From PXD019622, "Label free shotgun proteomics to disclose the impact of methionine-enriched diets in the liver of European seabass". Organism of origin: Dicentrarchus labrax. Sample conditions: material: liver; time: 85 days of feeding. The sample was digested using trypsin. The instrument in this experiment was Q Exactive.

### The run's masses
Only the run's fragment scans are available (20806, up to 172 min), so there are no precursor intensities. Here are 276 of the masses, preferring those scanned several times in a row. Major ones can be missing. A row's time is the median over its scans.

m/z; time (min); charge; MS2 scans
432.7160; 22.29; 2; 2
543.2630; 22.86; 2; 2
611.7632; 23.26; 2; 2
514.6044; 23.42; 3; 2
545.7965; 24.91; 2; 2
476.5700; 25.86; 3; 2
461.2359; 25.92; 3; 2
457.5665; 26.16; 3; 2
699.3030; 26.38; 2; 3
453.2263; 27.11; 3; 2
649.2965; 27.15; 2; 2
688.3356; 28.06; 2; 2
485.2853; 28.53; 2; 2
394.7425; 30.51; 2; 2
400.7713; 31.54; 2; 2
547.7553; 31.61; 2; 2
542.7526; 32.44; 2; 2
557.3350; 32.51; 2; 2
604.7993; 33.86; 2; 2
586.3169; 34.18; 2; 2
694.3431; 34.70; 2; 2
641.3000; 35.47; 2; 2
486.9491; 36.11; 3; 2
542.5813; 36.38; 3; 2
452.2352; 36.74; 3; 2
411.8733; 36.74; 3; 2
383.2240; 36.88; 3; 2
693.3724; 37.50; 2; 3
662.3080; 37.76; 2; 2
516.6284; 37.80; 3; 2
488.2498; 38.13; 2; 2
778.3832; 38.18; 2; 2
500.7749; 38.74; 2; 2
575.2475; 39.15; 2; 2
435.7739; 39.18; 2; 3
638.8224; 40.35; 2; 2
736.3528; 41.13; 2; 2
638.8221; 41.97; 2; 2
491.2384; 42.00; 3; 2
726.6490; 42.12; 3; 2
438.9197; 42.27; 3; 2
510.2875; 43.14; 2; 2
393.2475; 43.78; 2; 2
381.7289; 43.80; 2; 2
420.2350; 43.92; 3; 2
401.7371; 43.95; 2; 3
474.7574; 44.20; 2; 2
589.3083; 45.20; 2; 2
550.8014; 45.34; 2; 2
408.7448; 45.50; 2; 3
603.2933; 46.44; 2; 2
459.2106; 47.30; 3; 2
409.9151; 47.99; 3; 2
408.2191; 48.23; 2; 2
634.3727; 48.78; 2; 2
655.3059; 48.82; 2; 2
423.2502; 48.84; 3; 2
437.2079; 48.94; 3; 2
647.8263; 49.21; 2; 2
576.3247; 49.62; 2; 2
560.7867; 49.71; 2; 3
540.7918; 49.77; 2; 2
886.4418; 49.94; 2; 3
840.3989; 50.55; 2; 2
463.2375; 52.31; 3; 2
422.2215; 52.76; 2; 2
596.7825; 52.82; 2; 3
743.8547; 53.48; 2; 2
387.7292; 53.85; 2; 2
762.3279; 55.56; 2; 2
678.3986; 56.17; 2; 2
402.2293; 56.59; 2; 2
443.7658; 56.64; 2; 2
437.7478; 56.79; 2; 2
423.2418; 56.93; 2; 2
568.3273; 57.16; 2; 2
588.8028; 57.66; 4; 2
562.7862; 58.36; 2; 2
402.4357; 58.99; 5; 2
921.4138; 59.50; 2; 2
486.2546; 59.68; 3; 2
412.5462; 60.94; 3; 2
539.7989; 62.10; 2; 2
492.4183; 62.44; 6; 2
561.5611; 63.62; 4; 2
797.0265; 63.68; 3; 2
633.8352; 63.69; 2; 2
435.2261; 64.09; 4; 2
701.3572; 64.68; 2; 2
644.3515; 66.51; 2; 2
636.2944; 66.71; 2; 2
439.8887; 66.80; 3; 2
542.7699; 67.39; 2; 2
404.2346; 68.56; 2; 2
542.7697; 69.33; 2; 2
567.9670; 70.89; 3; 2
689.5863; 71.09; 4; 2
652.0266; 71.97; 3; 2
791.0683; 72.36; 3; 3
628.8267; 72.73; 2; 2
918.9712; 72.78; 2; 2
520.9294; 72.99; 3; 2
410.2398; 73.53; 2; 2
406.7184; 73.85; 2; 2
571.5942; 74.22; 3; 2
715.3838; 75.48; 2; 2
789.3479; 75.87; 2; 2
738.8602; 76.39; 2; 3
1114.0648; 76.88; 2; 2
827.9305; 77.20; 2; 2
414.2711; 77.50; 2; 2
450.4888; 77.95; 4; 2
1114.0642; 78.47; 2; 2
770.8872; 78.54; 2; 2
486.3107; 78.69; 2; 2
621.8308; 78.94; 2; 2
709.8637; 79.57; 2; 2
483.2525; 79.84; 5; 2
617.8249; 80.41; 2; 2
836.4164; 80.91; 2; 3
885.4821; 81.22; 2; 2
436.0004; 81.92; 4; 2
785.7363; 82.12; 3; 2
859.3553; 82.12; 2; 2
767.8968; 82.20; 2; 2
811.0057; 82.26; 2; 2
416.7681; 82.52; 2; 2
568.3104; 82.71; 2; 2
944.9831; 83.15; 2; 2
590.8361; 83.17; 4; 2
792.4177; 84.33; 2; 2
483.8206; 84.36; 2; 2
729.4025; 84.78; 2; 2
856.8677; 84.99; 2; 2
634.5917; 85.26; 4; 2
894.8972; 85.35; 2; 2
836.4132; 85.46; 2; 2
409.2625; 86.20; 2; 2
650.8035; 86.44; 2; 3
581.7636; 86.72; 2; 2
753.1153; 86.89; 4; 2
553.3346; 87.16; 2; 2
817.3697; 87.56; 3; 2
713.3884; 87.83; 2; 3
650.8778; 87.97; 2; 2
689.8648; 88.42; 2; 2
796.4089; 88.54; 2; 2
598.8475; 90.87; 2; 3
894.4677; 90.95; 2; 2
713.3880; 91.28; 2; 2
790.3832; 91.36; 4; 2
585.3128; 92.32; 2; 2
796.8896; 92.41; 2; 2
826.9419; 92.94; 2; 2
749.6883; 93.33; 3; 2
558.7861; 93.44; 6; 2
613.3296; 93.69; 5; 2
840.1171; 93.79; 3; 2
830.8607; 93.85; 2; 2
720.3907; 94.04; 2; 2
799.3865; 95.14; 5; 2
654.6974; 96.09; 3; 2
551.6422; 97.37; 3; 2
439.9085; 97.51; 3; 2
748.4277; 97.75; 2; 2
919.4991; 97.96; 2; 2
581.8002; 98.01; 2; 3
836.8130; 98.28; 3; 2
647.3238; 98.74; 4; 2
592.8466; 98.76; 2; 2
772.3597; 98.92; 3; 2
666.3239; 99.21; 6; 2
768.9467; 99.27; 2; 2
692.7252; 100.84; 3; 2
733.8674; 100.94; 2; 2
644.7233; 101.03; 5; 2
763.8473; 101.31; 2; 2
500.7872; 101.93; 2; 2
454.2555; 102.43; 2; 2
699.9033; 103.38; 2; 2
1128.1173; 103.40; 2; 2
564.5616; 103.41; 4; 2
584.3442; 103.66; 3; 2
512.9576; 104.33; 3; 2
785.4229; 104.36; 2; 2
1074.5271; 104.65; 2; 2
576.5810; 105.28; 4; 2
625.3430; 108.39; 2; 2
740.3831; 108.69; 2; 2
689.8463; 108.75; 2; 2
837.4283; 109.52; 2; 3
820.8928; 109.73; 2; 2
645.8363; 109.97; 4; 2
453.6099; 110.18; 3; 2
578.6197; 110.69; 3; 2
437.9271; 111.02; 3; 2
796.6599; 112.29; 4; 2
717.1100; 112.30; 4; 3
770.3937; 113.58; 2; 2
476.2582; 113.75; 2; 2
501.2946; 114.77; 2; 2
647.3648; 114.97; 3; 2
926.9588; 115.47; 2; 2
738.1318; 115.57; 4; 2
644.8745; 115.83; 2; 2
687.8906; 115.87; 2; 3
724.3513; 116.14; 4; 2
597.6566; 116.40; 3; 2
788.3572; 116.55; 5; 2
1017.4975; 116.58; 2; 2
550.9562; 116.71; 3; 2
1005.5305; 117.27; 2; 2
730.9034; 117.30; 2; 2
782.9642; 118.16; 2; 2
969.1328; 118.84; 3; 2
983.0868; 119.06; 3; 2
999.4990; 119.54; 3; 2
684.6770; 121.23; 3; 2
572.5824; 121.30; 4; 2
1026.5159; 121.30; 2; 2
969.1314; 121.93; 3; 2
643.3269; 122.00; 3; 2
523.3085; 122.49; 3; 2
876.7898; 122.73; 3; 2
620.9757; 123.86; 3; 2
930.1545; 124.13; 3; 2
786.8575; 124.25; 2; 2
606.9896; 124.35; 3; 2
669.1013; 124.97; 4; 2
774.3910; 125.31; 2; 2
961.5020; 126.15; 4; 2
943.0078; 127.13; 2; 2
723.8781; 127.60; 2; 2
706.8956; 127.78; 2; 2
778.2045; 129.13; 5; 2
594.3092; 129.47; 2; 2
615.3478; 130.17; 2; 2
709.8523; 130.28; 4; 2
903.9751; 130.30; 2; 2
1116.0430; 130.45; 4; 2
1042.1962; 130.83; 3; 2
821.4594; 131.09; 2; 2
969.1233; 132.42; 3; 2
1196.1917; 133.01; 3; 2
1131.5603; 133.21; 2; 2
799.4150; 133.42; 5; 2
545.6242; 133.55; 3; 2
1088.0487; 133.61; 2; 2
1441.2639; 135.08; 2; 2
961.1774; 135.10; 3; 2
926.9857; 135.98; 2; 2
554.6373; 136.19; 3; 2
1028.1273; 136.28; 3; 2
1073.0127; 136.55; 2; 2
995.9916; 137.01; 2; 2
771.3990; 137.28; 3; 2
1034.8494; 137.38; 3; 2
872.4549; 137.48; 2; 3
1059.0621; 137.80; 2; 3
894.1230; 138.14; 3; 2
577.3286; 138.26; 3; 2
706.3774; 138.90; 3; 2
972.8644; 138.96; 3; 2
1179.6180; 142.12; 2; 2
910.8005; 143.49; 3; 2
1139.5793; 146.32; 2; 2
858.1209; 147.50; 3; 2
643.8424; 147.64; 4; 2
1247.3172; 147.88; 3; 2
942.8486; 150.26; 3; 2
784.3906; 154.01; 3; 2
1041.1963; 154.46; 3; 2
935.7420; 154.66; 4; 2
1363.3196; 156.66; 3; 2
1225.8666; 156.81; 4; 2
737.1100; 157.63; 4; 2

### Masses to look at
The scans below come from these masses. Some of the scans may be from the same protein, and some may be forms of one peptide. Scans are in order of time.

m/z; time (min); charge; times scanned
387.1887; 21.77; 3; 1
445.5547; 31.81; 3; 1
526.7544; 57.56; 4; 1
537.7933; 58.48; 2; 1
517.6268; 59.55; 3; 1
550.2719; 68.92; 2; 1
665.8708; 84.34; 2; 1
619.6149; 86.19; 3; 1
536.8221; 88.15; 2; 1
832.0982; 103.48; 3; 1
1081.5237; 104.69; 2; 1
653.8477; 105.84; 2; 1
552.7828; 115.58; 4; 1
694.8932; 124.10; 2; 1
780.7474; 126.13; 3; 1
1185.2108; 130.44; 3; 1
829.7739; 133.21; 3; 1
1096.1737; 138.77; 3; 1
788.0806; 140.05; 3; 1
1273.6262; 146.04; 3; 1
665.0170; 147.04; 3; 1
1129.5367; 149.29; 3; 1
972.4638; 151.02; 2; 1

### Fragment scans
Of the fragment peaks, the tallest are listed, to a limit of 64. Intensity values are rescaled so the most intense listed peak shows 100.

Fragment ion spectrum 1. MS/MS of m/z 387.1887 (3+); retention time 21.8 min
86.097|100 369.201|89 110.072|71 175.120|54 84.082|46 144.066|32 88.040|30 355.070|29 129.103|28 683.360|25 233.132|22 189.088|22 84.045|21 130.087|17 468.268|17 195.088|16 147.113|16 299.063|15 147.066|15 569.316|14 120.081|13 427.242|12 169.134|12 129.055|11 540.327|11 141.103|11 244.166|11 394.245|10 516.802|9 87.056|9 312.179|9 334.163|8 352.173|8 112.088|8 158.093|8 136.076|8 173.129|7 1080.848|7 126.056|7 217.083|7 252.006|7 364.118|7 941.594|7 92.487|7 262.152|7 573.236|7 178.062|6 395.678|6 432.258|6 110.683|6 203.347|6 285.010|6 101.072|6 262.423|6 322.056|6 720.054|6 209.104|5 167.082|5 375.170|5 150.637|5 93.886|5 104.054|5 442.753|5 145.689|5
Peak labels:
175.120	y1+ +R
312.179	y2+ +H
369.201	y3+ +G
468.268	y4+ +V
569.316	y5+ +T
683.360	y6+ +N
217.083	b2+ +DT
364.118	b3+ +M[Oxidation]
158.093	y1-NH3+
352.173	y3-NH3+
573.236	b5-H2O+
88.040	a1+
189.088	a2+
195.088	internal GH
375.170	internal M[Oxidation]IN
86.097	L/I immonium
87.056	N immonium
104.054	M immonium
110.072	H immonium
112.088	R-NH3 immonium
Proposed peptide: DTM[Oxidation]INTVGHR (99%)
From: Enoyl-CoA delta isomerase 1, mitochondrial (eci1, A0A8C4HH04)

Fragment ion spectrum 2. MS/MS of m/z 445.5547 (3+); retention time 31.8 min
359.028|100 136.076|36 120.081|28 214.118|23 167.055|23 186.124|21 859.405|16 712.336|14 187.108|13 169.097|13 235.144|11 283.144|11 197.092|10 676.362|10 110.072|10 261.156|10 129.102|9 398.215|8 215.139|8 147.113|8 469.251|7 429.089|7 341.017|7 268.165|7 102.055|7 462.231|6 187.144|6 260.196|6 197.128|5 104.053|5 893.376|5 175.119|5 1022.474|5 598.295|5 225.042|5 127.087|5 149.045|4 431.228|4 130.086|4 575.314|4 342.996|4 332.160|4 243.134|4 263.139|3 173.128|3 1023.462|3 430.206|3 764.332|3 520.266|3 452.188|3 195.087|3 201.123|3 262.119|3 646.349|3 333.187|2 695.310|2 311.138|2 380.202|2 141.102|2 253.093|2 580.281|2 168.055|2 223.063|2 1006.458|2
Peak labels:
147.113	y1+ +K
261.156	y3+ +GG
398.215	y4+ +H
469.251	y5+ +A
598.295	y6+ +E
712.336	y7+ +N
859.405	y8+ +F
430.206	y8++
1022.474	y9+ +Y
214.118	b2+ +VN
129.102	y1-H2O+
130.086	y1-NH3+
187.108	y2-NH3+
380.202	y4-H2O+
580.281	y6-H2O+
695.310	y7-NH3+
197.092	b2-NH3+
186.124	a2+
195.087	internal HG
235.144	internal VY-CO
262.119	internal FN
263.139	internal VY
283.144	internal YF-CO
311.138	internal YF
452.188	internal NEAH
102.055	E immonium
110.072	H immonium
120.081	F immonium
136.076	Y immonium
Proposed peptide: VNVYFNEAHGGK (99%)
From: Tubulin beta chain (TUB, E6ZF69)

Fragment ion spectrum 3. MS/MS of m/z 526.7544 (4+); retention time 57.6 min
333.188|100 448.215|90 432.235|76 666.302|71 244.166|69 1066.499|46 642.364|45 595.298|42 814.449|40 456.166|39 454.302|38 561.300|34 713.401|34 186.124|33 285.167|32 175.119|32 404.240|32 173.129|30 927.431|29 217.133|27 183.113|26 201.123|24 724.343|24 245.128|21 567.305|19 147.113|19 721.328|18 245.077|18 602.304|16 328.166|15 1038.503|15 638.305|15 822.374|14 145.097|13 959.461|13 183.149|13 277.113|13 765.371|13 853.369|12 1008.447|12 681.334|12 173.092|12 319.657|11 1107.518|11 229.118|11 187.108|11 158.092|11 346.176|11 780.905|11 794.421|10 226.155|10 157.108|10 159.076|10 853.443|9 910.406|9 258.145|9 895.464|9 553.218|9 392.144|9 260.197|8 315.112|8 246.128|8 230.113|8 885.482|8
Peak labels:
175.119	y1+ +R
333.188	y3+ +GT
448.215	y4+ +D
561.300	y5+ +L
721.328	y6+ +C[Carbamidomethyl]
822.374	y7+ +T
1066.499	y9+ +PF
285.167	b2+ +RQ
432.235	b3+ +F
595.298	b4+ +Y
724.343	b5+ +E
910.406	b7+ +EG
1038.503	b8+ +K
157.108	y1-H2O+
158.092	y1-NH3+
404.240	a3+
567.305	a4+
328.166	internal PFT-H2O
346.176	internal PFT
Proposed peptide: RQFYEEGKPFTC[Carbamidomethyl]LDGTR (99%)
From: Glucosidase 2 subunit beta (prkcsh, A0A8P4GI38)

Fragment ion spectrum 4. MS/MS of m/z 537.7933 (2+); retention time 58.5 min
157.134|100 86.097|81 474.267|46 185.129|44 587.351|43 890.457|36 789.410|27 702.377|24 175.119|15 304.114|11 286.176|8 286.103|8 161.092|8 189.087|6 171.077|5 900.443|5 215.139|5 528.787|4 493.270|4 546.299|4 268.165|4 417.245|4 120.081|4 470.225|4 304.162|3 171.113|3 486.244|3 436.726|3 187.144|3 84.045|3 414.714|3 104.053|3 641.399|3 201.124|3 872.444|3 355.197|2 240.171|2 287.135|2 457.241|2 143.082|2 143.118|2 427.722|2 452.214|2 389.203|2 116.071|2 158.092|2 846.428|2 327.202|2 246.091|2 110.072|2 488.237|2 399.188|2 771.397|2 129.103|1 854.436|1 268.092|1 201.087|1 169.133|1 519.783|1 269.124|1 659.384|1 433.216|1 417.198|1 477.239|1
Peak labels:
175.119	y1+ +R
304.162	y2+ +E
417.245	y3+ +L
474.267	y4+ +G
587.351	y5+ +I
702.377	y6+ +D
789.410	y7+ +S
890.457	y8+ +T
185.129	b2+ +AL
286.176	b3+ +T
488.237	b5+ +SD
158.092	y1-NH3+
287.135	y2-NH3+
457.241	y4-NH3+
771.397	y7-H2O+
872.444	y8-H2O+
436.726	y8-H2O++
493.270	y9-H2O++
268.165	b3-H2O+
355.197	b4-H2O+
470.225	b5-H2O+
157.134	a2+
528.787	precursor-H2O++
143.118	internal IG-CO
161.092	internal TS-CO
171.077	internal TS-H2O
171.113	internal IG
187.144	internal LT-CO
189.087	internal TS
215.139	internal LT
286.103	internal TSD-H2O
304.114	internal TSD
417.198	internal LTSD
84.045	E-H2O immonium
86.097	L/I immonium
Proposed peptide: ALTSDIGLER (99%)
From: Thioredoxin reductase 1, cytoplasmic (LOC127358961, A0A8P4K6V0)

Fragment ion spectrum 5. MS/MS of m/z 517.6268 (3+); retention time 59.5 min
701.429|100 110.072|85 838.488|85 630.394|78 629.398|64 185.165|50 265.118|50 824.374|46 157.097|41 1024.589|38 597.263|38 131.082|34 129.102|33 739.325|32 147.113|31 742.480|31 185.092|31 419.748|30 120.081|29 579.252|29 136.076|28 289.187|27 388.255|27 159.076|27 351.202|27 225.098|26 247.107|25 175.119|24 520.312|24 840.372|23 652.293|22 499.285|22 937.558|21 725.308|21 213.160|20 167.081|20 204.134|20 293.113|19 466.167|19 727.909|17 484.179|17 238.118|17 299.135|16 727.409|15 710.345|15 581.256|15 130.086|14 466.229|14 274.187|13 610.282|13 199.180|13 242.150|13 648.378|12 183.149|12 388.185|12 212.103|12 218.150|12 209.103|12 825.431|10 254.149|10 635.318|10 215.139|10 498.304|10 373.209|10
Peak labels:
175.119	y1+ +R
630.394	y6+
701.429	y7+ +A
838.488	y8+ +H
419.748	y8++
937.558	y9+ +V
1024.589	y10+ +S
648.378	y13++ +TGL
727.409	y15++ +SA
185.092	b2+ +PS
167.081	b2-H2O+
238.118	b3-H2O+
157.097	a2+
110.072	H immonium
727.909	y15++ 13C
Proposed peptide: PSATGLSVHAGTLLAR (99%)
From: Thioredoxin reductase 1, cytoplasmic (LOC127358961, A0A8P4K6V0)

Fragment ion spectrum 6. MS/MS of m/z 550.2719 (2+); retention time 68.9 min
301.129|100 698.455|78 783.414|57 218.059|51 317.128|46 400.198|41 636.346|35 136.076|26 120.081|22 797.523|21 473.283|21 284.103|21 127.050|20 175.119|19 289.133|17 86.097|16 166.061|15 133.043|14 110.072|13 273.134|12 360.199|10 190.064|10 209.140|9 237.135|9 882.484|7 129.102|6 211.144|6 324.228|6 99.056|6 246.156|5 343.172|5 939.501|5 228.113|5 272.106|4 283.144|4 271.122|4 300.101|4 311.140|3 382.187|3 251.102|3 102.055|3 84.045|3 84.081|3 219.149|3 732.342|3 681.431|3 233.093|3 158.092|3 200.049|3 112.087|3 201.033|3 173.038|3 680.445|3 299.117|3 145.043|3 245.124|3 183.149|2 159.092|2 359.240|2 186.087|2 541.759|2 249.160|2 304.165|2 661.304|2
Peak labels:
175.119	y1+ +R
246.156	y2+ +A
360.199	y3+ +N
473.283	y4+ +L
636.346	y5+ +Y
783.414	y6+ +F
882.484	y7+ +V
939.501	y8+ +G
218.059	b2+ +C[Carbamidomethyl]G
317.128	b3+ +V
158.092	y1-NH3+
343.172	y3-NH3+
200.049	b2-H2O+
299.117	b3-H2O+
133.043	a1+
190.064	a2+
289.133	a3+
541.759	precursor-NH3++
186.087	internal NA
283.144	internal FY-CO
304.165	internal GVF
311.140	internal FY
86.097	L/I immonium
112.087	R-NH3 immonium
120.081	F immonium
136.076	Y immonium
Proposed peptide: C[Carbamidomethyl]GVFYLNAR (99%)
From: Thioredoxin reductase 1, cytoplasmic (LOC127358961, A0A8P4K6V0)

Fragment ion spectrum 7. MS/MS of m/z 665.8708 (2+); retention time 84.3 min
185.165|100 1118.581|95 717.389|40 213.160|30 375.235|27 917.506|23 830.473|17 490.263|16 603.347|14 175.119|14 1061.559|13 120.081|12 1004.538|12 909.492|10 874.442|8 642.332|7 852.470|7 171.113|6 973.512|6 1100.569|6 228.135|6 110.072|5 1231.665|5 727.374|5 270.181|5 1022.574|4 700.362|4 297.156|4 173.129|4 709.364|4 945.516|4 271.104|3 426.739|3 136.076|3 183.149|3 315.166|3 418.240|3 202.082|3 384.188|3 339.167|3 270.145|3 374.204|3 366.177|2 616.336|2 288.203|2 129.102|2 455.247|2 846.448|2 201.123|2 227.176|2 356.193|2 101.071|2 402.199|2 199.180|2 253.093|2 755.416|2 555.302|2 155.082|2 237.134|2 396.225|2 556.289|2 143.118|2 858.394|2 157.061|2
Peak labels:
175.119	y1+ +R
288.203	y2+ +I
375.235	y3+ +S
490.263	y4+ +D
603.347	y5+ +L
717.389	y6+ +N
830.473	y7+ +L
917.506	y8+ +S
1004.538	y9+ +S
1061.559	y10+ +G
1118.581	y11+ +G
1231.665	y12+ +L
616.336	y12++
213.160	b2+ +VL
270.181	b3+ +G
700.362	y6-NH3+
1100.569	y11-H2O+
396.225	b5-H2O+
185.165	a2+
143.118	internal LG-CO
171.113	internal LG
173.129	internal SL-CO
201.123	internal SL
202.082	internal GGS
228.135	internal LN
297.156	internal SLN-H2O
315.166	internal SLN
402.199	internal SSLN
Proposed peptide: VLGGSSLNLDSIR (99%)
From: Thioredoxin reductase 1, cytoplasmic (LOC127358961, A0A8P4K6V0)

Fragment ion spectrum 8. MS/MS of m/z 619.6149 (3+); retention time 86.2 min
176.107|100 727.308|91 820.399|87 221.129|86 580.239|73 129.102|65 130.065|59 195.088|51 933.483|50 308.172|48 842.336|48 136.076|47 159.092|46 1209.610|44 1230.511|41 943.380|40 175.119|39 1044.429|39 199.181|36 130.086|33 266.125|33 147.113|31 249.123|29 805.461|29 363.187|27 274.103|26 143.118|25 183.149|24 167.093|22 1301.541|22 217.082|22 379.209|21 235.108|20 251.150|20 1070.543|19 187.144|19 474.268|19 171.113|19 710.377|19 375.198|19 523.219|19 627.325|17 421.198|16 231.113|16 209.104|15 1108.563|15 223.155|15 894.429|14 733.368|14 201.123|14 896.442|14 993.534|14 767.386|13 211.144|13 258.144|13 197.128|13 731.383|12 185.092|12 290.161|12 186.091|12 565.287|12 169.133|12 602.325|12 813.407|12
Peak labels:
147.113	y1+ +K
363.187	y3+ +SE
523.219	y4+ +C[Carbamidomethyl]
580.239	y5+ +G
727.308	y6+ +F
842.336	y7+ +D
943.380	y8+ +T
1044.429	y9+ +T
1230.511	y10+ +W
1301.541	y11+ +A
249.123	b2+ +FT
627.325	b6+
813.407	b7+ +W
129.102	y1-H2O+
130.086	y1-NH3+
258.144	y2-H2O+
231.113	b2-H2O+
896.442	b8-H2O+
221.129	a2+
266.125	internal GHA
308.172	internal IGH
379.209	internal IGHA
159.092	W immonium
Proposed peptide: FTIGHAWTTDFGC[Carbamidomethyl]SEK (99%)
From: Prolyl endopeptidase (prep, A0A8C4HGG4)
Probably mixed in: LIHGLKDEDVPWHISMQVAER/4 at m/z 619.07, with y1+ 175.119, y3+ 375.198, y4+ 474.268, y5+ 602.325, y6+ 733.368, y7+ 820.399, y8+ 933.483, y9+ 1070.543

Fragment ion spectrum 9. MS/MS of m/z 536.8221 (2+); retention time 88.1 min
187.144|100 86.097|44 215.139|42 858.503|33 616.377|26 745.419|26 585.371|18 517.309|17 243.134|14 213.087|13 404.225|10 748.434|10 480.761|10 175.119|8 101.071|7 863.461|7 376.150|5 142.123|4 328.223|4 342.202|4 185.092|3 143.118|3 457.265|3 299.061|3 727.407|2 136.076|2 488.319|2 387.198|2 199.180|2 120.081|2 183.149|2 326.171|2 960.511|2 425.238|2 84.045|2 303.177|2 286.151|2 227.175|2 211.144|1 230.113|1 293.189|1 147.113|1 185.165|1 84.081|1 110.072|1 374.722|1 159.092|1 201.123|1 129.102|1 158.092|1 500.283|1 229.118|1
Peak labels:
175.119	y1+ +R
303.177	y2+ +Q
404.225	y3+ +T
517.309	y4+ +L
616.377	y5+ +V
745.419	y6+ +E
858.503	y7+ +I
215.139	b2+ +TI
328.223	b3+ +I
457.265	b4+ +E
158.092	y1-NH3+
286.151	y2-NH3+
387.198	y3-NH3+
500.283	y4-NH3+
727.407	y6-H2O+
187.144	a2+
199.180	internal II-CO
201.123	internal EV-CO
227.175	internal II
229.118	internal EV
230.113	internal TQ
243.134	internal IE
342.202	internal IEV
84.045	E-H2O immonium
86.097	L/I immonium
101.071	Q immonium
Proposed peptide: TIIEVLTQR (99%)
From: Annexin (anxa3b, A0A8C4DGW2)
Probably mixed in: IPDYPSLLR/2 at m/z 537.30, with b2+ 211.144, b3+ 326.171, y4+ 488.319, y5+ 585.371, y6+ 748.434, y7+ 863.461, y8+ 960.511

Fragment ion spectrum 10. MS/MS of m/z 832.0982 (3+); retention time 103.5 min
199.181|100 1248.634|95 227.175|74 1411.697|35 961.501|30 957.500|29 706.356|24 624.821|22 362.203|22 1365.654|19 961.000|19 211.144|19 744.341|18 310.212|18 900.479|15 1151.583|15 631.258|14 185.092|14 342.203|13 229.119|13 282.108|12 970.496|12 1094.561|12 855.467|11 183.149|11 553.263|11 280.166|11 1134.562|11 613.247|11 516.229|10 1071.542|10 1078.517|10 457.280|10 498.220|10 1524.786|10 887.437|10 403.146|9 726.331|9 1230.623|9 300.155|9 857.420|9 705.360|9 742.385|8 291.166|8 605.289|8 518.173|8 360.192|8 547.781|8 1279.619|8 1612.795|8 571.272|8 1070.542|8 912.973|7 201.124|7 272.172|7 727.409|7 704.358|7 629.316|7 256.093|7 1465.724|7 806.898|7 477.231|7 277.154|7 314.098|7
Peak labels:
291.166	y3+ +GSK
362.203	y4+ +A
477.231	y5+ +D
605.289	y6+ +Q
704.358	y7+ +V
900.479	y9+ +PV
957.500	y10+ +G
1094.561	y11+ +H
547.781	y11++
1151.583	y12+ +G
1248.634	y13+ +P
624.821	y13++
1411.697	y14+ +Y
706.356	y14++
1524.786	y15+ +I
1134.562	y22++
227.175	b2+ +IL
857.420	b8+
1230.623	y13-H2O+
199.181	a2+
201.124	internal LD-CO
229.119	internal LD
277.154	internal IY
300.155	internal ADL
342.203	internal LLD
403.146	internal DSEA
Proposed peptide: ILLDSEADLIYPGHGPVVQDAGSK (99%)
From: Endoribonuclease LACTB2 (lactb2, A0A8C4IGB7)

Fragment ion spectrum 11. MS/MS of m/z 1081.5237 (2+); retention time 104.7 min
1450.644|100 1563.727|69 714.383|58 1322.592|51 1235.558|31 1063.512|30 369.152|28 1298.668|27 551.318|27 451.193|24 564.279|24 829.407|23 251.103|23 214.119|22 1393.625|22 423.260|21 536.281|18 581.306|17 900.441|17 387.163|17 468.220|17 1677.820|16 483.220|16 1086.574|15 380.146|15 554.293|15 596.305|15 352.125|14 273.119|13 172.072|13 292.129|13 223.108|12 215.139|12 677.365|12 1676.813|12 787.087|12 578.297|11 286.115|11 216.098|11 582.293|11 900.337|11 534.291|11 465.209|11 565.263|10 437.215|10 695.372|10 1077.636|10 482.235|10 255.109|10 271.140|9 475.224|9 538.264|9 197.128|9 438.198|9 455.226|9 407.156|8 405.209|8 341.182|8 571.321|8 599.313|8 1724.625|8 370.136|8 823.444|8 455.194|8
Peak labels:
423.260	y3+ +YLK
551.318	y4+ +Q
714.383	y5+ +Y
829.407	y6+ +D
900.441	y7+ +A
1063.512	y8+ +Y
1235.558	y10+ +GD
1322.592	y11+ +S
1393.625	y12+ +A
1450.644	y13+ +G
1563.727	y14+ +L
1676.813	y15+ +I
214.119	b2+ +VN
271.140	b3+ +G
599.313	b6+ +NTI
534.291	y4-NH3+
468.220	b5-H2O+
581.306	b6-H2O+
582.293	b6-NH3+
695.372	b7-NH3+
571.321	a6+
172.072	internal NG
197.128	internal TI-H2O
215.139	internal TI
216.098	internal NT
255.109	internal GNT-H2O
273.119	internal GNT
286.115	internal NGN
292.129	internal YQ
387.163	internal NGNT
407.156	internal DYQ
455.194	internal YQY
1677.820	y15+ 13C
Proposed peptide: VNGNTILGASGDYADYQYLK (99%)
From: Proteasome subunit beta (A0A8C4ISF7)

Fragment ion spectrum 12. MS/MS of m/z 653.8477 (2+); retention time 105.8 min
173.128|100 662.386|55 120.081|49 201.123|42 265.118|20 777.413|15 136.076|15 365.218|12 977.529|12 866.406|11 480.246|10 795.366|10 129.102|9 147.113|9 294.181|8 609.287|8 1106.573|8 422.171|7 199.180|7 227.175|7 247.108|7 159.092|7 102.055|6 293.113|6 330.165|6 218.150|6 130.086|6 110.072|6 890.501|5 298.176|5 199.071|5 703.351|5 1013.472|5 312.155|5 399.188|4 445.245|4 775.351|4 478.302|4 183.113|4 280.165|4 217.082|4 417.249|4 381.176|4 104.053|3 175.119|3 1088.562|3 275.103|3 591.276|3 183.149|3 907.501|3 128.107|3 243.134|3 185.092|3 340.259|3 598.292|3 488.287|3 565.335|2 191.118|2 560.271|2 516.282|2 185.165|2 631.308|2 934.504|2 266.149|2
Peak labels:
147.113	y1+ +K
218.150	y2+ +A
365.218	y3+ +F
478.302	y4+ +L
565.335	y5+ +S
662.386	y6+ +P
777.413	y7+ +D
890.501	y8+ +L
977.529	y9+ +S
1106.573	y10+ +E
201.123	b2+ +SL
330.165	b3+ +E
129.102	y1-H2O+
130.086	y1-NH3+
1088.562	y10-H2O+
183.113	b2-H2O+
312.155	b3-H2O+
399.188	b4-H2O+
173.128	a2+
185.092	internal PS
199.071	internal ES-H2O
217.082	internal ES
243.134	internal LE
280.165	internal PSL-H2O
298.176	internal PSL
445.245	internal PSLF
516.282	internal PSLFA
102.055	E immonium
120.081	F immonium
Proposed peptide: SLESLDPSLFAK (99%)
From: Splicing factor 3a, subunit 3 (sf3a3, A0A8P4KGS1)

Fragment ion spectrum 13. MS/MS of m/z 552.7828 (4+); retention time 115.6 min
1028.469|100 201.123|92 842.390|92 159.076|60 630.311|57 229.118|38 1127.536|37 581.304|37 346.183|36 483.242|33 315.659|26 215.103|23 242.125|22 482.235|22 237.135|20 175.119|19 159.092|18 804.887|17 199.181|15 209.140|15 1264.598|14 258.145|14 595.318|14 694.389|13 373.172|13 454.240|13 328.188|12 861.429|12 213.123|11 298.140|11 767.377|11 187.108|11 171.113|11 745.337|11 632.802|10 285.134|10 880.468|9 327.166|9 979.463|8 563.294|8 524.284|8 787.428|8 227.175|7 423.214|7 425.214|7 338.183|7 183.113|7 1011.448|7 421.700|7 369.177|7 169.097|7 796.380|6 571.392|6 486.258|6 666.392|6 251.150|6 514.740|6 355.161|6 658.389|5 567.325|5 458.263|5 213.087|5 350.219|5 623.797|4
Peak labels:
175.119	y1+ +R
346.183	y3+ +GN
483.242	y4+ +H
242.125	y4++
630.311	y5+ +F
315.659	y5++
745.337	y6+ +D
842.390	y7+ +P
421.700	y7++
1028.469	y8+ +W
514.740	y8++
1127.536	y9+ +V
1264.598	y10+ +H
632.802	y10++
804.887	y14++
861.429	y15++ +L
159.076	b2+ +SA
258.145	b3+ +V
373.172	b4+ +D
486.258	b5+ +L
1011.448	y8-NH3+
623.797	y10-H2O++
767.377	y13-H2O++
796.380	y14-NH3++
355.161	b4-H2O+
458.263	a5+
171.113	internal AV
183.113	internal SL-H2O
187.108	internal VD-CO
199.181	internal LL-CO
201.123	internal SL
209.140	internal HV-CO
213.087	internal PD
215.103	internal VD
227.175	internal LL
229.118	internal DL
237.135	internal HV
251.150	internal LH
285.134	internal FH
328.188	internal VDL
338.183	internal SLH
350.219	internal LHV
423.214	internal HVW
425.214	internal SSLH
159.092	W immonium
Proposed peptide: SAVDLLGSSLHVWPDFHGNR with an M+1 precursor (99%)
From: FGGY carbohydrate kinase domain-containing protein (fggy, A0A8C4FB93)

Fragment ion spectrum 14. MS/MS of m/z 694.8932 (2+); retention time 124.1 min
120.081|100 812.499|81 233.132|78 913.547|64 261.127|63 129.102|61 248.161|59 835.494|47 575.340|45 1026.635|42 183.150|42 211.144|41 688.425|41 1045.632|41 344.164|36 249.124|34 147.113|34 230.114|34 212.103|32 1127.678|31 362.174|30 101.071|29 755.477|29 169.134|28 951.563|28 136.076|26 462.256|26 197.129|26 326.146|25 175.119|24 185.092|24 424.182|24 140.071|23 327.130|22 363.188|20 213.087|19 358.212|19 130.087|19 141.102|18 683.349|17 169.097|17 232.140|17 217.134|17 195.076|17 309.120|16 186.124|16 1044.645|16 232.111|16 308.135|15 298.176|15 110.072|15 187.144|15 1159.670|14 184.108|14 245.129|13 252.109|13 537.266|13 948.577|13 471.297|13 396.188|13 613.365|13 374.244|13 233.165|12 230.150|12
Peak labels:
147.113	y1+ +K
248.161	y2+ +T
363.188	y3+ +D
462.256	y4+ +V
575.340	y5+ +L
688.425	y6+ +I
835.494	y7+ +F
948.577	y8+ +L
1045.632	y9+ +P
1159.670	y10+ +N
230.114	b2+ +QT
129.102	y1-H2O+
130.087	y1-NH3+
230.150	y2-H2O+
212.103	b2-H2O+
213.087	b2-NH3+
326.146	b3-H2O+
327.130	b3-NH3+
424.182	b4-NH3+
537.266	b5-NH3+
683.349	b6-H2O+
101.071	a1+
358.212	internal PLF
374.244	internal LFI
471.297	internal PLFI
120.081	F immonium
Proposed peptide: QTNPLFILVDTK (99%)
From: Prolyl endopeptidase (prep, A0A8C4HGG4)

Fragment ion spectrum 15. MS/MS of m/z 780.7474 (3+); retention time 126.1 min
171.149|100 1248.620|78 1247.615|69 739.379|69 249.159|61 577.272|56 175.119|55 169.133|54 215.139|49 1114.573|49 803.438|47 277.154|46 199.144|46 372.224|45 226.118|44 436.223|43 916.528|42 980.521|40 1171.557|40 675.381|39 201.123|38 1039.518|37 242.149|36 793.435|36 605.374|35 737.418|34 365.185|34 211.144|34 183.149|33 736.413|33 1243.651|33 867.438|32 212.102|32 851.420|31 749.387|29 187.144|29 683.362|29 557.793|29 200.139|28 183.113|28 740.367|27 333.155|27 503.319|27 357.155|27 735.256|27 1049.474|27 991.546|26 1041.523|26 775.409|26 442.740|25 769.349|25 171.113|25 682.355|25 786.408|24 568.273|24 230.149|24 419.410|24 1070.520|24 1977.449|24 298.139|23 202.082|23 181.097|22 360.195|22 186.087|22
Peak labels:
365.185	y3+ +AM[Oxidation]K
436.223	y4+ +A
682.355	y6+ +FV
739.379	y7+ +G
867.438	y8+ +Q
980.521	y9+ +L
199.144	b2+ +VV
605.374	b6+
736.413	b7+ +M
793.435	b8+ +G
1247.615	b13+
230.149	y2-CH4SO+
372.224	y4-CH4SO+
675.381	y7-CH4SO+
803.438	y8-CH4SO+
916.528	y9-CH4SO+
1248.620	y12-NH3+
1114.573	b12-H2O+
557.793	b12-H2O++
171.149	a2+
242.149	internal VAA
333.155	internal QGF
568.273	internal PNAGDI
Proposed peptide: VVGLHVMGPNAGDILQGFVAAM[Oxidation]K (99%)
From: Thioredoxin reductase 1, cytoplasmic (LOC127358961, A0A8P4K6V0)

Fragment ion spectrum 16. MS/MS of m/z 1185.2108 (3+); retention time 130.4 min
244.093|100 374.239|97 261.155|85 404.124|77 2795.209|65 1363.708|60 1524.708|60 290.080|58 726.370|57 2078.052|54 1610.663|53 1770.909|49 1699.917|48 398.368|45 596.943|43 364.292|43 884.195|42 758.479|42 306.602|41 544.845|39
Peak labels:
261.155	y2+ +NK
374.239	y3+ +I
758.479	y7+
244.093	b2+ +NE
404.124	b3+ +C[Carbamidomethyl]
Proposed peptide: NEC[Carbamidomethyl]ESC[Carbamidomethyl]DC[Carbamidomethyl]LQGFQLIHSLGGGTGSGMGTLIINK (60%) or something else (40%)
From: Tubulin beta chain (TUB, E6ZF69), if the peptide is right

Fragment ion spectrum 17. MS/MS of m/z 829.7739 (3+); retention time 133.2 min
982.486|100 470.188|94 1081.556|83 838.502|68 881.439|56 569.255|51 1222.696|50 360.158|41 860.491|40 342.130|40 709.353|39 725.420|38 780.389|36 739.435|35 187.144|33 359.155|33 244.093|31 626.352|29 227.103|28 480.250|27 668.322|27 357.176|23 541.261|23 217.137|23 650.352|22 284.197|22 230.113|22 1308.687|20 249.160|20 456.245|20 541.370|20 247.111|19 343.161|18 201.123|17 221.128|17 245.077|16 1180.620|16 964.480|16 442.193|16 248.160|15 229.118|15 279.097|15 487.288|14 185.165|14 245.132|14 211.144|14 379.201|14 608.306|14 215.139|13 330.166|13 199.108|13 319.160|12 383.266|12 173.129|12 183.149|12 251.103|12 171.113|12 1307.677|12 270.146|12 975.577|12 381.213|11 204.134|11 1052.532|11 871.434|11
Peak labels:
248.160	y2+ +TK
379.201	y3+ +M
480.250	y4+ +T
608.306	y5+ +Q
709.353	y6+ +T
780.389	y7+ +A
881.439	y8+ +T
982.486	y9+ +T
1081.556	y10+ +V
1180.620	y11+ +V
1308.687	y12+ +Q
171.113	b2+ +IG
284.197	b3+ +L
383.266	b4+ +V
626.352	b6+ +DQ
739.435	b7+ +L
838.502	b8+ +V
1307.677	b12+
964.480	y9-H2O+
342.130	internal PED
343.161	internal VDQ
357.176	internal DQL
456.245	internal LVDQ
470.188	internal PEDQ
569.255	internal PEDQV
668.322	internal PEDQVV
Proposed peptide: IGLVDQLVPEDQVVTTATQTMTK (99%)
From: Enoyl-CoA delta isomerase 1, mitochondrial (eci1, A0A8C4HH04)

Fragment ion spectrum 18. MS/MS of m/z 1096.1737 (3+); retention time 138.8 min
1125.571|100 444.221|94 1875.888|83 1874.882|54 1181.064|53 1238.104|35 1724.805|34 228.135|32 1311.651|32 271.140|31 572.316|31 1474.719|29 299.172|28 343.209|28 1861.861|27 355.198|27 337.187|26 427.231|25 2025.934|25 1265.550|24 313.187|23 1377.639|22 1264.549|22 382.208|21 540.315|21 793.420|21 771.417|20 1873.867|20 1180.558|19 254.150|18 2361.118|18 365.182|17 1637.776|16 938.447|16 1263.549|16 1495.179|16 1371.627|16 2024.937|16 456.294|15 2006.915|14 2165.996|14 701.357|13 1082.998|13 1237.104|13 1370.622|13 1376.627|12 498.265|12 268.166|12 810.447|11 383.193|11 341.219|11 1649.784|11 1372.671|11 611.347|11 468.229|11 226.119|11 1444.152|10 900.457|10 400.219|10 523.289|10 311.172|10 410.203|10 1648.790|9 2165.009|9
Peak labels:
343.209	y3+ +PAR
456.294	y4+ +L
771.417	y6+ +WE
900.457	y7+ +E
1125.571	y9+ +PQ
1311.651	y10+ +W
1474.719	y11+ +Y
1637.776	y12+ +Y
1724.805	y13+ +S
1861.861	y14+ +H
2024.937	y15+ +Y
1370.622	y22++
1444.152	y23++ +F
299.172	b3+ +ANL
400.219	b4+ +T
2006.915	y15-H2O+
382.208	b4-H2O+
383.193	b4-NH3+
2025.934	y15+ 13C
Proposed peptide: ANLTFGEDSVEVYHSYYWPQEWELPAR (99%)
From: Thioredoxin reductase 1, cytoplasmic (LOC127358961, A0A8P4K6V0)

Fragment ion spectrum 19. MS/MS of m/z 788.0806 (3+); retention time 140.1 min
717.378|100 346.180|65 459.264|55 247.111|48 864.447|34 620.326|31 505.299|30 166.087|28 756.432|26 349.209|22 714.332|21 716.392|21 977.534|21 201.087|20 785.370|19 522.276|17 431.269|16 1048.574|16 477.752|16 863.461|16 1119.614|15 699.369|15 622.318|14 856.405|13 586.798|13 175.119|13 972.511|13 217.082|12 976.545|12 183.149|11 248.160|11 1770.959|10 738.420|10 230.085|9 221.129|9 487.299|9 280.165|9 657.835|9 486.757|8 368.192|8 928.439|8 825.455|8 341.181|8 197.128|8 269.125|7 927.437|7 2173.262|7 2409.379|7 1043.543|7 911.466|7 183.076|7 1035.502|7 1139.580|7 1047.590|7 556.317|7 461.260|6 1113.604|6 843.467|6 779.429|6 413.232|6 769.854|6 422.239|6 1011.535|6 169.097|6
Peak labels: no assignments
Proposed peptide: unknown

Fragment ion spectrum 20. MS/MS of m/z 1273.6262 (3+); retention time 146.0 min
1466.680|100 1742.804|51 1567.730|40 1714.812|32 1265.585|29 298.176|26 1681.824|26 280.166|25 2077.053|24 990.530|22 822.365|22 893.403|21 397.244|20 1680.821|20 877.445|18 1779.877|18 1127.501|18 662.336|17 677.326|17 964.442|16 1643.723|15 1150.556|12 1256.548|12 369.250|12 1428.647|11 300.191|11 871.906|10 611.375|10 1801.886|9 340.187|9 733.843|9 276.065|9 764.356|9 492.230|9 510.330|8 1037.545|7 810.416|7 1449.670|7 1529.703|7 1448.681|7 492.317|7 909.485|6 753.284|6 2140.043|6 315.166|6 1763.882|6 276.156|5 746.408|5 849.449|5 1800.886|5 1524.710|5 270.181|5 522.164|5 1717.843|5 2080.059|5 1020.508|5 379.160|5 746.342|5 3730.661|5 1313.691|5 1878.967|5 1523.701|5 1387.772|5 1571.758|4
Peak labels:
276.156	y2+ +EK
492.230	y4+ +SE
662.336	y6+ +GL
822.365	y7+ +C[Carbamidomethyl]
893.403	y8+ +A
964.442	y9+ +A
1127.501	y10+ +Y
1256.548	y11+ +E
1466.680	y13+ +PL
733.843	y13++
1567.730	y14+ +T
1680.821	y15+ +L
1779.877	y16+ +V
1878.967	y17+ +V
2077.053	y19+ +PT
1571.758	y28++
677.326	b5+
764.356	b6+ +S
877.445	b7+ +I
990.530	b8+ +L
1150.556	b9+ +C[Carbamidomethyl]
1265.585	b10+ +D
1428.647	b11+ +Y
1529.703	b12+ +T
1643.723	b13+ +N
1742.804	b14+ +V
871.906	b14++
1448.681	y13-H2O+
1449.670	y13-NH3+
746.342	b6-H2O+
849.449	a7+
1714.812	a14+
276.065	internal C[Carbamidomethyl]D
280.166	internal VPT-H2O
298.176	internal VPT
300.191	internal TVV
315.166	internal TNV
340.187	internal PLE
379.160	internal YTN
397.244	internal VPTV
510.330	internal PTVVL
611.375	internal PTVVLT
1681.824	y15+ 13C
Proposed peptide: LYREDSILC[Carbamidomethyl]DYTNVPTVVLTPLEYAAC[Carbamidomethyl]GLSEEK (99%)
From: Thioredoxin reductase 1, cytoplasmic (LOC127358961, A0A8P4K6V0)

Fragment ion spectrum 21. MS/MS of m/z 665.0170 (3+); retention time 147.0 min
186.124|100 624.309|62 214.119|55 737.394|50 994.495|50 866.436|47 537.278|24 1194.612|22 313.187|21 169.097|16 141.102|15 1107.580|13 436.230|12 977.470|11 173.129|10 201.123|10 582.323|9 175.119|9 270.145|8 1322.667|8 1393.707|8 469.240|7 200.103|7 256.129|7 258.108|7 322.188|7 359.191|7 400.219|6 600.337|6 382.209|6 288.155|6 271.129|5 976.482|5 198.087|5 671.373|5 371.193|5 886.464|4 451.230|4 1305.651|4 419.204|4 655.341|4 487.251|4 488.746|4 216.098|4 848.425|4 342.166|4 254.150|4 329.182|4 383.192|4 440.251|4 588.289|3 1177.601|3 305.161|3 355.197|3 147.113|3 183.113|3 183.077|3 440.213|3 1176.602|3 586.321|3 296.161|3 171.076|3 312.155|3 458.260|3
Peak labels:
175.119	y1+ +R
322.188	y2+ +F
436.230	y3+ +N
537.278	y4+ +T
624.309	y5+ +S
737.394	y6+ +L
866.436	y7+ +E
994.495	y8+ +Q
1107.580	y9+ +L
1194.612	y10+ +S
1322.667	y11+ +Q
1393.707	y12+ +A
214.119	b2+ +NV
313.187	b3+ +V
400.219	b4+ +S
487.251	b5+ +S
600.337	b6+ +L
671.373	b7+ +A
886.464	b9+ +QS
305.161	y2-NH3+
419.204	y3-NH3+
848.425	y7-H2O+
976.482	y8-H2O+
977.470	y8-NH3+
488.746	y8-H2O++
1176.602	y10-H2O+
1305.651	y11-NH3+
296.161	b3-NH3+
382.209	b4-H2O+
383.192	b4-NH3+
469.240	b5-H2O+
582.323	b6-H2O+
186.124	a2+
173.129	internal SL-CO
183.113	internal SL-H2O
198.087	internal QS-H2O
200.103	internal AQ
201.123	internal SL
216.098	internal QS
258.108	internal QE
270.145	internal SSL-H2O
288.155	internal SSL
329.182	internal QSL
359.191	internal SSLA
371.193	internal LQE
1177.601	y10-H2O+ 13C
Proposed peptide: NVVSSLAQSLQELSTNFR (99%)
From: Syntaxin-16 (stx16, A0A8P4GBN7)

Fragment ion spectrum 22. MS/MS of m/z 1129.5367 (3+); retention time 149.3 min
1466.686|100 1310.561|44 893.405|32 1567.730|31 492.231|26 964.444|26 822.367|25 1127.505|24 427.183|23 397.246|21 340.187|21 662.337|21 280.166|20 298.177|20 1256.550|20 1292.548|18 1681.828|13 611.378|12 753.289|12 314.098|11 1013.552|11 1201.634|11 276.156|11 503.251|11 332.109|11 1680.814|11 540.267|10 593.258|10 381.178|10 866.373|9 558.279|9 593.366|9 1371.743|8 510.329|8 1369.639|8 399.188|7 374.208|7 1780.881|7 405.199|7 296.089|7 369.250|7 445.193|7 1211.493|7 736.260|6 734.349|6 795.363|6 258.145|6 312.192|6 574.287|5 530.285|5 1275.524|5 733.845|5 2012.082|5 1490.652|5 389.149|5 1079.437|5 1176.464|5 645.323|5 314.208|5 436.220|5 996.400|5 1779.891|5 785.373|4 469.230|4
Compared with scan 20, this peptide measures about 432.27 Da lighter. The peaks in common include that scan's y9+, y10+, y11+, y13+, y13++, y14+, y15+ and y16+. Moved by the same mass: that scan's b11+ to 996.400 (b8+ here), b14+ to 1310.561 (b11+ here).
Peak labels:
276.156	y2+ +EK
405.199	y3+ +E
492.231	y4+ +S
662.337	y6+ +GL
822.367	y7+ +C[Carbamidomethyl]
893.405	y8+ +A
964.444	y9+ +A
1127.505	y10+ +Y
1256.550	y11+ +E
1369.639	y12+ +L
1466.686	y13+ +P
733.845	y13++
1567.730	y14+ +T
1680.814	y15+ +L
1779.891	y16+ +V
332.109	b3+ +EDS
445.193	b4+ +I
558.279	b5+ +L
996.400	b8+ +C[Carbamidomethyl]DY
1211.493	b10+ +TN
1310.561	b11+ +V
258.145	y2-H2O+
314.098	b3-H2O+
427.183	b4-H2O+
540.267	b5-H2O+
1079.437	b9-H2O+
1292.548	b11-H2O+
1490.652	b13-H2O+
530.285	a5+
280.166	internal VPT-H2O
298.177	internal VPT
312.192	internal LTP
314.208	internal SIL
340.187	internal PLE
389.149	internal LC[Carbamidomethyl]D
397.246	internal VPTV
503.251	internal PLEY
510.329	internal PTVVL
574.287	internal PLEYA
611.378	internal PTVVLT
645.323	internal PLEYAA
734.349	y13++ 13C
1681.828	y15+ 13C
1780.881	y16+ 13C
Proposed peptide: EDSILC[Carbamidomethyl]DYTNVPTVVLTPLEYAAC[Carbamidomethyl]GLSEEK (99%)
From: Thioredoxin reductase 1, cytoplasmic (LOC127358961, A0A8P4K6V0)
Probably mixed in: DIYPYLIQELKPTLSELGISTPEELGIDKL/3 at m/z 1129.95, with y9+ 1013.552, y11+ 1201.634, y13+ 1371.743, y19+ 2012.082

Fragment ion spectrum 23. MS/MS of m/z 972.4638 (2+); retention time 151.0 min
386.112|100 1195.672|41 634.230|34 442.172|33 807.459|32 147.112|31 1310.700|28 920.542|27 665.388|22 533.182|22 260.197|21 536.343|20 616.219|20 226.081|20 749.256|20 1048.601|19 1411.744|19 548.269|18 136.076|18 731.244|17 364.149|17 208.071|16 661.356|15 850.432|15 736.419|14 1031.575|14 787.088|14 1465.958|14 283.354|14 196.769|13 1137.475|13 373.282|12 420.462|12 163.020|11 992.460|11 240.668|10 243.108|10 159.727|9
Peak labels:
147.112	y1+ +K
260.197	y2+ +I
373.282	y3+ +L
536.343	y4+ +Y
665.388	y5+ +E
736.419	y6+ +A
807.459	y7+ +A
920.542	y8+ +L
1048.601	y9+ +Q
1195.672	y10+ +F
1310.700	y11+ +D
1411.744	y12+ +T
226.081	b2+ +[Gln->pyro-Glu]-QN
386.112	b3+ +C[Carbamidomethyl]
533.182	b4+ +F
634.230	b5+ +T
749.256	b6+ +D
1137.475	b9+ +FQL
1031.575	y9-NH3+
208.071	b2-H2O+
616.219	b5-H2O+
731.244	b6-H2O+
364.149	internal FTD
136.076	Y immonium
Proposed peptide: [Gln->pyro-Glu]-QNC[Carbamidomethyl]FTDFQLAAEYLIK (99%)
From: Prolyl endopeptidase (prep, A0A8C4HGG4)

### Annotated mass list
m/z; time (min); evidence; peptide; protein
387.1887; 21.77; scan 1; DTM[Oxidation]INTVGHR; eci1
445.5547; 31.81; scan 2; VNVYFNEAHGGK; TUB
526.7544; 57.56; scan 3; RQFYEEGKPFTC[Carbamidomethyl]LDGTR; prkcsh
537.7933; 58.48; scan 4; ALTSDIGLER; Thioredoxin reductase 1, cytoplasmic (A0A8P4K6V0)
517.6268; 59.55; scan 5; PSATGLSVHAGTLLAR; Thioredoxin reductase 1, cytoplasmic (A0A8P4K6V0)
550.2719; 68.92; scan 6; C[Carbamidomethyl]GVFYLNAR; Thioredoxin reductase 1, cytoplasmic (A0A8P4K6V0)
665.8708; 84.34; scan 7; VLGGSSLNLDSIR; Thioredoxin reductase 1, cytoplasmic (A0A8P4K6V0)
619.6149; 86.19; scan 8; FTIGHAWTTDFGC[Carbamidomethyl]SEK; prep
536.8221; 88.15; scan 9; TIIEVLTQR; anxa3b
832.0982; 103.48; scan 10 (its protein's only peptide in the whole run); ILLDSEADLIYPGHGPVVQDAGSK; lactb2 (rests on one peptide)
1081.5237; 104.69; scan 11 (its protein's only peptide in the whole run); VNGNTILGASGDYADYQYLK; Proteasome subunit beta (A0A8C4ISF7) (rests on one peptide)
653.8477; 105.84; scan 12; SLESLDPSLFAK; sf3a3
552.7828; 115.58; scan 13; SAVDLLGSSLHVWPDFHGNR with an M+1 precursor; fggy
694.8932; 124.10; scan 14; QTNPLFILVDTK; prep
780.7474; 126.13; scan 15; VVGLHVMGPNAGDILQGFVAAM[Oxidation]K; Thioredoxin reductase 1, cytoplasmic (A0A8P4K6V0)
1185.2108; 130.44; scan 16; NEC[Carbamidomethyl]ESC[Carbamidomethyl]DC[Carbamidomethyl]LQGFQLIHSLGGGTGSGMGTLIINK (uncertain); TUB, if the peptide is right
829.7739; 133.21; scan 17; IGLVDQLVPEDQVVTTATQTMTK; eci1
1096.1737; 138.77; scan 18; ANLTFGEDSVEVYHSYYWPQEWELPAR; Thioredoxin reductase 1, cytoplasmic (A0A8P4K6V0)
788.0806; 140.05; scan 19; unknown; -
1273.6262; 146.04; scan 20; LYREDSILC[Carbamidomethyl]DYTNVPTVVLTPLEYAAC[Carbamidomethyl]GLSEEK; Thioredoxin reductase 1, cytoplasmic (A0A8P4K6V0)
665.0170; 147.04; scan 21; NVVSSLAQSLQELSTNFR; stx16
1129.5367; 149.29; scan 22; EDSILC[Carbamidomethyl]DYTNVPTVVLTPLEYAAC[Carbamidomethyl]GLSEEK; Thioredoxin reductase 1, cytoplasmic (A0A8P4K6V0)
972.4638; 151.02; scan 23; [Gln->pyro-Glu]-QNC[Carbamidomethyl]FTDFQLAAEYLIK; prep

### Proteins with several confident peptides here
- Scans 1 and 17: 2 peptides of Enoyl-CoA delta isomerase 1, mitochondrial (eci1, A0A8C4HH04). These scans cover residues 190-199 and 219-241 of its 301 residues.
- Scans 4, 5, 6, 7, 15, 18, 20 and 22: 8 peptides of Thioredoxin reductase 1, cytoplasmic (LOC127358961, A0A8P4K6V0). These scans cover residues 64-76, 132-140, 319-328, 364-379, 381-440 and 459-481 of its 522 residues.
- Scans 8, 14 and 23: 3 peptides of Prolyl endopeptidase (prep, A0A8C4HGG4). These scans cover residues 558-573, 623-638 and 700-711 of its 744 residues.